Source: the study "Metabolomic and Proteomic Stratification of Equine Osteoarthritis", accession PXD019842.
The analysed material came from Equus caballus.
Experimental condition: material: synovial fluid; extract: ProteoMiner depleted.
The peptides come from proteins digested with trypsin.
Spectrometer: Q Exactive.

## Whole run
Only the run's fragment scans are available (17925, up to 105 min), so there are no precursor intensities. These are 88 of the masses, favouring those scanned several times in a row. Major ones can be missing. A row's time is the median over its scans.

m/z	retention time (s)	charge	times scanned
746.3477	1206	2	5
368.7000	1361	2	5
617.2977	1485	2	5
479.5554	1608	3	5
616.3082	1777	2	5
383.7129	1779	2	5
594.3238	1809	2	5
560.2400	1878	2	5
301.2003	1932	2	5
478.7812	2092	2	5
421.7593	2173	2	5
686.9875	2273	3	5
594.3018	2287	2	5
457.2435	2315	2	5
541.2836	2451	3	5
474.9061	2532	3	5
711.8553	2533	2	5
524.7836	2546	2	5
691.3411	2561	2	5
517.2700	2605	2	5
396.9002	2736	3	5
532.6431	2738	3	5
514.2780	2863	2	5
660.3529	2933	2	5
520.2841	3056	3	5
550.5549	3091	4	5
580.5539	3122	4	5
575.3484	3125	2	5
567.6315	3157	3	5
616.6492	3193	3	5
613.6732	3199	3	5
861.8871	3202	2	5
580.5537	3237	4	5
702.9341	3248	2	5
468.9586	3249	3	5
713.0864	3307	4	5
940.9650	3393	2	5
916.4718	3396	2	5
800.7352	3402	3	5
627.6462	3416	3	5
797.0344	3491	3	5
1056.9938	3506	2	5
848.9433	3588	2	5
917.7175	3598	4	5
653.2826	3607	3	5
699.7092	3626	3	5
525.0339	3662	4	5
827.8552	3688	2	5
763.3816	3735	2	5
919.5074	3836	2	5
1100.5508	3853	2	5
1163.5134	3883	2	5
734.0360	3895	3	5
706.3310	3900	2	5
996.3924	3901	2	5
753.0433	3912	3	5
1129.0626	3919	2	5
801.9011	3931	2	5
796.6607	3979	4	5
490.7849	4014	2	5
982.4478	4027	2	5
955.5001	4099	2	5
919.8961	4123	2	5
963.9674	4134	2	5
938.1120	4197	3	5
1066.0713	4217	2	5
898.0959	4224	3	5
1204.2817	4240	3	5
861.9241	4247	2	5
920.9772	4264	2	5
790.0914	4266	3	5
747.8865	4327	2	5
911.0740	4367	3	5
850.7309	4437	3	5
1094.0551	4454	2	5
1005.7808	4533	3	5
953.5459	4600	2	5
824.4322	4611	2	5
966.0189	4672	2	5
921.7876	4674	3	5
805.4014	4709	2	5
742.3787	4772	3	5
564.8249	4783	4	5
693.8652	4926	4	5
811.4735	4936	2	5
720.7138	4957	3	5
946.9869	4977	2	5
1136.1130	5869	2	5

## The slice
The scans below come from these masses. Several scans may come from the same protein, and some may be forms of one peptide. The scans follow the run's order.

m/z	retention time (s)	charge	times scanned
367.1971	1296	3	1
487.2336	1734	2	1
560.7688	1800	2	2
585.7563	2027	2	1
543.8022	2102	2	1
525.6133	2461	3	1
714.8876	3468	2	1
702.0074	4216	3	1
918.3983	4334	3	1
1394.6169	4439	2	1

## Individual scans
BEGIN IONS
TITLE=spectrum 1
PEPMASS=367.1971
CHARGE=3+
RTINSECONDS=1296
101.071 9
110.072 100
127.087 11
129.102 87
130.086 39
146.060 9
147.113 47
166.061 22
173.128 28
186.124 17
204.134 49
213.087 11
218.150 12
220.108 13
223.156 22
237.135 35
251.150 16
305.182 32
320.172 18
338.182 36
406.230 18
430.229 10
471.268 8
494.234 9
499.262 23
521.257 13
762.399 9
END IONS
ID: TVHIQDTTGK
Match confidence: confident, 99%
Not ruled out: none
From: Fibrinogen gamma chain (FGG, F6W2Y1)
Assigned peaks:
147.11: y1
204.13: y2
305.18: y3
406.23: y4
521.26: y5
762.40: y7
338.18: b3
129.10: y1-H2O
130.09: y1-NH3
186.12: y2-H2O
320.17: b3-H2O
173.13: a2
223.16: internal HI-CO
237.14: internal VH
251.15: internal HI
494.23: internal HIQD
101.07: imm Q
110.07: imm H

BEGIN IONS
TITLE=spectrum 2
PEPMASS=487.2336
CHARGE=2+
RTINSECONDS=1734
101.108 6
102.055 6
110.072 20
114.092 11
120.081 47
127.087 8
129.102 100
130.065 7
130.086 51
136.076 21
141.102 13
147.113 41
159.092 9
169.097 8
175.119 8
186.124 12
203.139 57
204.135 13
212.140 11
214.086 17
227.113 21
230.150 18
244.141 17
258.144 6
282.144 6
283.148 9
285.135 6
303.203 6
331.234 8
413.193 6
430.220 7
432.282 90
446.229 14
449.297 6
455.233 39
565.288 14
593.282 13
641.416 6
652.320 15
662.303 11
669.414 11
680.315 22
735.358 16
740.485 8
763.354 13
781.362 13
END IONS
ID: SRWYSM[+15.9949]K
Match confidence: confident, 99%
Not ruled out: none
From: Fibrinogen gamma chain (FGG, F6W2Y1)
Assigned peaks:
147.11: y1
244.14: b2
430.22: b3
593.28: b4
680.32: b5
129.10: y1-H2O
130.09: y1-NH3
230.15: y2-CH4SO
227.11: b2-NH3
413.19: b3-NH3
662.30: b5-H2O
763.35: b6-CH4SO
565.29: a4
652.32: a5
455.23: precursor-CH4SO 2+
101.11: imm K
136.08: imm Y
159.09: imm W

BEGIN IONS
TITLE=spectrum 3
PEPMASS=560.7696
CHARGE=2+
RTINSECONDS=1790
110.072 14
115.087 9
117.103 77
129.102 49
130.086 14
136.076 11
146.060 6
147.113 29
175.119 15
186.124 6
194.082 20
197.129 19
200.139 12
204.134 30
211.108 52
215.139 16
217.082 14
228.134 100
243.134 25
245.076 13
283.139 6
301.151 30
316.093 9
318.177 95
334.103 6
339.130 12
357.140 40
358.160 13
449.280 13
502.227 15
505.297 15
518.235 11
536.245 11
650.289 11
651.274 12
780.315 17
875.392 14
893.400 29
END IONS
ID: VQLEDW[+31.9898]NGK
Match confidence: fairly confident, 90%
Not ruled out: none
From: Fibrinogen gamma chain (FGG, F6W2Y1)
Assigned peaks:
147.11: y1
204.13: y2
318.18: y3
536.25: y4
651.27: y5
780.32: y6
893.40: y7
228.13: b2
129.10: y1-H2O
130.09: y1-NH3
186.12: y2-H2O
301.15: y3-NH3
518.24: y4-H2O
875.39: y7-H2O
502.23: y8-H2O 2+
211.11: b2-NH3
200.14: a2
215.14: internal LE-CO
217.08: internal ED-CO
243.13: internal LE
245.08: internal ED
334.10: internal DW[+31.9898]
358.16: internal LED

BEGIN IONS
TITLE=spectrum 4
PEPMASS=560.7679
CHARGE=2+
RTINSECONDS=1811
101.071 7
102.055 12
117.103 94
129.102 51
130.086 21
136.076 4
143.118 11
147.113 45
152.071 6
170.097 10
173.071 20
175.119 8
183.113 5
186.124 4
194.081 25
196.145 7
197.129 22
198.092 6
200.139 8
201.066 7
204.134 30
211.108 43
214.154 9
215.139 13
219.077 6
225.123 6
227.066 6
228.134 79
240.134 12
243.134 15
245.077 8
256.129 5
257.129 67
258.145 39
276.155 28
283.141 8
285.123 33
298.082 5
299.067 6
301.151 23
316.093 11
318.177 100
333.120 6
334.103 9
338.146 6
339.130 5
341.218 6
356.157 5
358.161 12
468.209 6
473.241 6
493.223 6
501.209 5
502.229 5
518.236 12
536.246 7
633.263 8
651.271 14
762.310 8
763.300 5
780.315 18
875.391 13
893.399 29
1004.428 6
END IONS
Same precursor as scan 3 and at about the same time. The peaks in common include that scan's b2, y1, y2, y3, y4, y5, y6 and y7.
ID: VQLEDW[+31.9898]NGK
Match confidence: fairly confident, 90%
Not ruled out: none
From: Fibrinogen gamma chain (FGG, F6W2Y1)
Assigned peaks:
147.11: y1
204.13: y2
318.18: y3
536.25: y4
651.27: y5
780.32: y6
893.40: y7
228.13: b2
341.22: b3
129.10: y1-H2O
130.09: y1-NH3
186.12: y2-H2O
301.15: y3-NH3
518.24: y4-H2O
633.26: y5-H2O
762.31: y6-H2O
875.39: y7-H2O
1004.43: y8-NH3
502.23: y8-H2O 2+
211.11: b2-NH3
200.14: a2
215.14: internal LE-CO
225.12: internal LE-H2O
227.07: internal ED-H2O
243.13: internal LE
245.08: internal ED
333.12: internal W[+31.9898]N
334.10: internal DW[+31.9898]
358.16: internal LED
101.07: imm Q
102.06: imm E

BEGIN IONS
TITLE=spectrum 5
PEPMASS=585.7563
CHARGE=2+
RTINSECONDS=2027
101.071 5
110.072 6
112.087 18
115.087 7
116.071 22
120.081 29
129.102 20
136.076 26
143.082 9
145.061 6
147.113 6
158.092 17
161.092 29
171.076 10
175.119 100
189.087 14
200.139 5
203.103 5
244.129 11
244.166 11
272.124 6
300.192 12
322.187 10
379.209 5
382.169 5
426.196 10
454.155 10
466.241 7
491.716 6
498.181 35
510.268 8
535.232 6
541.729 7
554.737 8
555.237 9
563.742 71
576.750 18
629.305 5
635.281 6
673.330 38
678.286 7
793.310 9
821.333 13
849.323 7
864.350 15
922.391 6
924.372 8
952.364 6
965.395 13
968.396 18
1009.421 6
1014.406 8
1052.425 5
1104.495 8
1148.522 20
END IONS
ID: TSTADYSTFR and a sodium ion in place of a proton (+21.982 Da), position not fixed by the fragments
Match confidence: fairly confident, 90%
Not ruled out: none
From: Fibrinogen gamma chain (FGG, F6W2Y1)
Assigned peaks:
175.12: y1
322.19: y2
510.27: y4
673.33: y5
491.72: y8 2+
535.23: y9 2+
189.09: b2
498.18: b5
849.32: b8
158.09: y1-NH3
793.31: y6-NH3
864.35: y7-NH3
965.40: y8-NH3
1052.43: y9-NH3
171.08: b2-H2O
272.12: b3-H2O
161.09: a2
821.33: a8
576.75: precursor-H2O 2+
112.09: imm R-NH3
120.08: imm F
136.08: imm Y

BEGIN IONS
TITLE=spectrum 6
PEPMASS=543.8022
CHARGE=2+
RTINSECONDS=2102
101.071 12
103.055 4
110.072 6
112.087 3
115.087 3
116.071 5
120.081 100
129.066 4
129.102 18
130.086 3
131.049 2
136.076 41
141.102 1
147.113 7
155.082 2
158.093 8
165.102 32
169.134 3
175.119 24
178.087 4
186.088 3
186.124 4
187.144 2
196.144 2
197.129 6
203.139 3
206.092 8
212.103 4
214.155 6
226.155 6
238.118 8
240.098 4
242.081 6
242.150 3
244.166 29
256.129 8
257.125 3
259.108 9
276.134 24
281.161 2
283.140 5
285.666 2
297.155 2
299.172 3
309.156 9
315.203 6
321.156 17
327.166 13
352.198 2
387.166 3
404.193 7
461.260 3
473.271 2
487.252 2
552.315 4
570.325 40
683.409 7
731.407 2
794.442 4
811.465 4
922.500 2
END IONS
ID: FQQIPGTAPK
Match confidence: confident, 99%
Not ruled out: none
From: a variant or close relative of Immmunoglobulin lambda light chain variable region (IGL, A0A0A1E981)
Assigned peaks:
147.11: y1
244.17: y2
315.20: y3
473.27: y5
570.33: y6
285.67: y6 2+
683.41: y7
811.47: y8
276.13: b2
404.19: b3
129.10: y1-H2O
130.09: y1-NH3
226.16: y2-H2O
552.32: y6-H2O
794.44: y8-NH3
922.50: y9-NH3
461.26: y9-H2O 2+
259.11: b2-NH3
387.17: b3-NH3
155.08: internal PG
214.16: internal QI-CO
238.12: internal PGT-H2O
242.15: internal QI
256.13: internal PGT
257.13: internal QQ
327.17: internal PGTA
101.07: imm Q
120.08: imm F

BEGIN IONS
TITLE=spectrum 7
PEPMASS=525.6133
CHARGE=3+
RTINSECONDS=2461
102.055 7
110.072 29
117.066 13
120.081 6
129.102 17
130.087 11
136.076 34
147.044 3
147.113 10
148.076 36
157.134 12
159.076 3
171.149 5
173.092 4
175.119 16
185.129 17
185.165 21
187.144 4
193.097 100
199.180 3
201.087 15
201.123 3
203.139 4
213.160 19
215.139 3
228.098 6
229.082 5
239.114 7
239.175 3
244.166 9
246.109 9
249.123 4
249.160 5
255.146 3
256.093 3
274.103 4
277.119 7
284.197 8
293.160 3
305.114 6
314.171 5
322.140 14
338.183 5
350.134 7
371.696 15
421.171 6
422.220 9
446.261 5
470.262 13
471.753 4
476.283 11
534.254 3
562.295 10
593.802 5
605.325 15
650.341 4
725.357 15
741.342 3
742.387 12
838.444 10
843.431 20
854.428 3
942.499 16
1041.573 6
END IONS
ID: [+57.0215]-YEALVVTHESTIR
Match confidence: tentative, 55%
Not ruled out: YE[+57.0215]ALVVTHESTIR (doubtful, 15%)
The doubt is over which residue is modified.
From: Fibrinogen gamma chain (FGG, F6W2Y1), if the peptide is right
Assigned peaks under the best match:
175.12: y1
476.28: y4
605.33: y5
742.39: y6
371.70: y6 2+
843.43: y7
422.22: y7 2+
942.50: y8
471.75: y8 2+
1041.57: y9
350.13: b2
421.17: b3
534.25: b4
725.36: y6-NH3
193.10: a1
322.14: a2
157.13: internal AL-CO
173.09: internal EA-CO
185.13: internal AL
185.17: internal LV-CO
187.14: internal TI-CO
201.09: internal EA
201.12: internal VT
213.16: internal LV
215.14: internal TI
239.11: internal TH
284.20: internal ALV
314.17: internal EAL
338.18: internal VTH
102.06: imm E
110.07: imm H
136.08: imm Y

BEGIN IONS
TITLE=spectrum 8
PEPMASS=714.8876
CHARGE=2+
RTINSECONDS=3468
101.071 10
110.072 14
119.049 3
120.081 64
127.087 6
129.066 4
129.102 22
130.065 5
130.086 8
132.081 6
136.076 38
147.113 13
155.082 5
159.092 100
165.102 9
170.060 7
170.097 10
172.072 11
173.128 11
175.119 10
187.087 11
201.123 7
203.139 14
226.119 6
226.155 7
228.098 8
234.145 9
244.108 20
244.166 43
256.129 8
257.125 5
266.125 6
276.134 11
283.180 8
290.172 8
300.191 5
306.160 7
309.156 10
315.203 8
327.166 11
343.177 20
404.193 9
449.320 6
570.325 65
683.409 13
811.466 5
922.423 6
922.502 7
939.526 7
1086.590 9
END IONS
Relative to scan 6, the neutral mass is about 342.17 Da heavier. The peaks in common include scan 6's y1, y2, y3, y6, y7 and y8.
ID: VGWFQQIPGTAPK
Match confidence: confident, 99%
Not ruled out: none
From: a variant or close relative of Immmunoglobulin lambda light chain variable region (IGL, A0A0A1E981)
Assigned peaks:
147.11: y1
244.17: y2
315.20: y3
570.33: y6
683.41: y7
811.47: y8
939.53: y9
1086.59: y10
343.18: b3
130.09: y1-NH3
226.16: y2-H2O
922.50: y9-NH3
129.10: a2
127.09: internal PG-CO
155.08: internal PG
244.11: internal GW
256.13: internal PGT
257.13: internal QQ
276.13: internal FQ
327.17: internal PGTA
404.19: internal FQQ
101.07: imm Q
120.08: imm F
159.09: imm W

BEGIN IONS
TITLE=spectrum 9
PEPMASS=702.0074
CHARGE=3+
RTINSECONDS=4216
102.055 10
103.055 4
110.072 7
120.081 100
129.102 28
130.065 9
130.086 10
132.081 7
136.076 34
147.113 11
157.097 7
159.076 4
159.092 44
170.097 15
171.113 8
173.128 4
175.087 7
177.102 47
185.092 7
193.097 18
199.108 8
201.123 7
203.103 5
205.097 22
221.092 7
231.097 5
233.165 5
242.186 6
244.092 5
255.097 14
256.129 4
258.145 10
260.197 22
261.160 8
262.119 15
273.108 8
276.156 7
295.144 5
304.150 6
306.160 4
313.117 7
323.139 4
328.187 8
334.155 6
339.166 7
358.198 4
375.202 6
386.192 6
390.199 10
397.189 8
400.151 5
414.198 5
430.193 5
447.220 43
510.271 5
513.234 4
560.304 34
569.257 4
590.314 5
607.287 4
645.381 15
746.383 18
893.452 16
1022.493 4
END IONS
ID: GFGYLSPTGTTEFWLGNEK
Match confidence: confident, 99%
Not ruled out: none
From: Fibrinogen gamma chain (FGG, F6W2Y1)
Assigned peaks:
147.11: y1
276.16: y2
390.20: y3
447.22: y4
560.30: y5
746.38: y6
893.45: y7
1022.49: y8
205.10: b2
262.12: b3
129.10: y1-H2O
130.09: y1-NH3
258.15: y2-H2O
430.19: y4-NH3
607.29: b6-H2O
177.10: a2
157.10: internal SP-CO
159.08: internal TG
171.11: internal LG
173.13: internal LS-CO
185.09: internal SP
193.10: internal GY-CO
199.11: internal PT
201.12: internal LS
203.10: internal TT
221.09: internal GY
231.10: internal TE
244.09: internal NE
256.13: internal PTG
306.16: internal FW-CO
334.16: internal FW
414.20: internal LGNE
102.06: imm E
120.08: imm F
136.08: imm Y
159.09: imm W

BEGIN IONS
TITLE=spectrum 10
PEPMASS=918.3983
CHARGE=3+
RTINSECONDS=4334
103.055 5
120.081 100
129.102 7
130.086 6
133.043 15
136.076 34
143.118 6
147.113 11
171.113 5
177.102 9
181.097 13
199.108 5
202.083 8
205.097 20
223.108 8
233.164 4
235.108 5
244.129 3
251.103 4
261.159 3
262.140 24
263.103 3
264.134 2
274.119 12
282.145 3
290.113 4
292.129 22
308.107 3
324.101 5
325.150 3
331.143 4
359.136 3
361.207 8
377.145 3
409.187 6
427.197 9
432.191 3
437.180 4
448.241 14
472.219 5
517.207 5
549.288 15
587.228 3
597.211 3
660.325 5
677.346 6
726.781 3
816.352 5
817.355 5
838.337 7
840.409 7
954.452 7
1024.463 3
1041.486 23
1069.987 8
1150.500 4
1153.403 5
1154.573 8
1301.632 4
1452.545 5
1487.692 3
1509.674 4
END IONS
ID: FGSYC[+57.0215]PTTC[+57.0215]GIADFLSNYQTSVDK, carrying a sodium ion in place of a proton (+21.982 Da) at an undetermined site
Match confidence: fairly confident, 90%
Not ruled out: none
From: Fibrinogen gamma chain (FGG, F6W2Y1)
Assigned peaks:
147.11: y1
262.14: y2
361.21: y3
448.24: y4
549.29: y5
677.35: y6
840.41: y7
954.45: y8
1041.49: y9
1154.57: y10
1301.63: y11
1509.67: y13
1069.99: y19 2+
205.10: b2
292.13: b3
1452.55: b13
129.10: y1-H2O
130.09: y1-NH3
244.13: y2-H2O
660.33: y6-NH3
1024.46: y9-NH3
274.12: b3-H2O
437.18: b4-H2O
597.21: b5-H2O
177.10: a2
264.13: a3
143.12: internal GI-CO
171.11: internal GI
181.10: internal PT-H2O
199.11: internal PT
202.08: internal SN
223.11: internal SY-CO
233.16: internal FL-CO
251.10: internal SY
261.16: internal FL
324.10: internal YC[+57.0215]
331.14: internal C[+57.0215]GI
359.14: internal C[+57.0215]PT
432.19: internal TC[+57.0215]GI
517.21: internal PTTC[+57.0215]G
120.08: imm F
133.04: imm C(cam)
136.08: imm Y

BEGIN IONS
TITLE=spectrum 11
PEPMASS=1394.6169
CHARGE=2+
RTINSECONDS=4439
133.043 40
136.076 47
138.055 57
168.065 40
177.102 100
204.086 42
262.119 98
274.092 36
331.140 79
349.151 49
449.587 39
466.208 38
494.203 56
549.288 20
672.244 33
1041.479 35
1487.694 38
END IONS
ID: [+57.0215]-FGSYC[+57.0215]PTTC[+57.0215]GIADFLSNYQTSVDK
Match confidence: tentative, 40%
Not ruled out: none
From: Fibrinogen gamma chain (FGG, F6W2Y1), if the peptide is right
Assigned peaks:
549.29: y5
1041.48: y9
1487.69: y13
262.12: b2
349.15: b3
672.24: b5
331.14: b3-H2O
494.20: b4-H2O
177.10: a1
133.04: imm C(cam)
136.08: imm Y

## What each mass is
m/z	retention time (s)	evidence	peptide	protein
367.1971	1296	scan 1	TVHIQDTTGK	FGG
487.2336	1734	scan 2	SRWYSM[+15.9949]K	FGG
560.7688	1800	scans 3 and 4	VQLEDW[+31.9898]NGK	FGG
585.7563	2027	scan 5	TSTADYSTFR and a sodium ion in place of a proton (+21.982 Da), position not fixed by the fragments	FGG
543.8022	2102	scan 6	FQQIPGTAPK	a variant or close relative of IGL
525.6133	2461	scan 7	[+57.0215]-YEALVVTHESTIR (uncertain)	FGG, if the peptide is right
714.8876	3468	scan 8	VGWFQQIPGTAPK	a variant or close relative of IGL
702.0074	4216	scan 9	GFGYLSPTGTTEFWLGNEK	FGG
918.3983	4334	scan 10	FGSYC[+57.0215]PTTC[+57.0215]GIADFLSNYQTSVDK, carrying a sodium ion in place of a proton (+21.982 Da) at an undetermined site	FGG
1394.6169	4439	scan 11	[+57.0215]-FGSYC[+57.0215]PTTC[+57.0215]GIADFLSNYQTSVDK (only a guess)	FGG, if the peptide is right

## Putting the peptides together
- Scans 1, 2, 3, 4, 5, 9 and 10: 6 peptides of Fibrinogen gamma chain (FGG, F6W2Y1). These scans cover residues 41-64, 168-177, 247-265, 281-299 and 407-413 of its 444 residues. Scans 7 and 11 may belong here too.
- Scans 6 and 8: 2 peptides of Immmunoglobulin lambda light chain variable region (IGL, A0A0A1E981) or of its close relatives.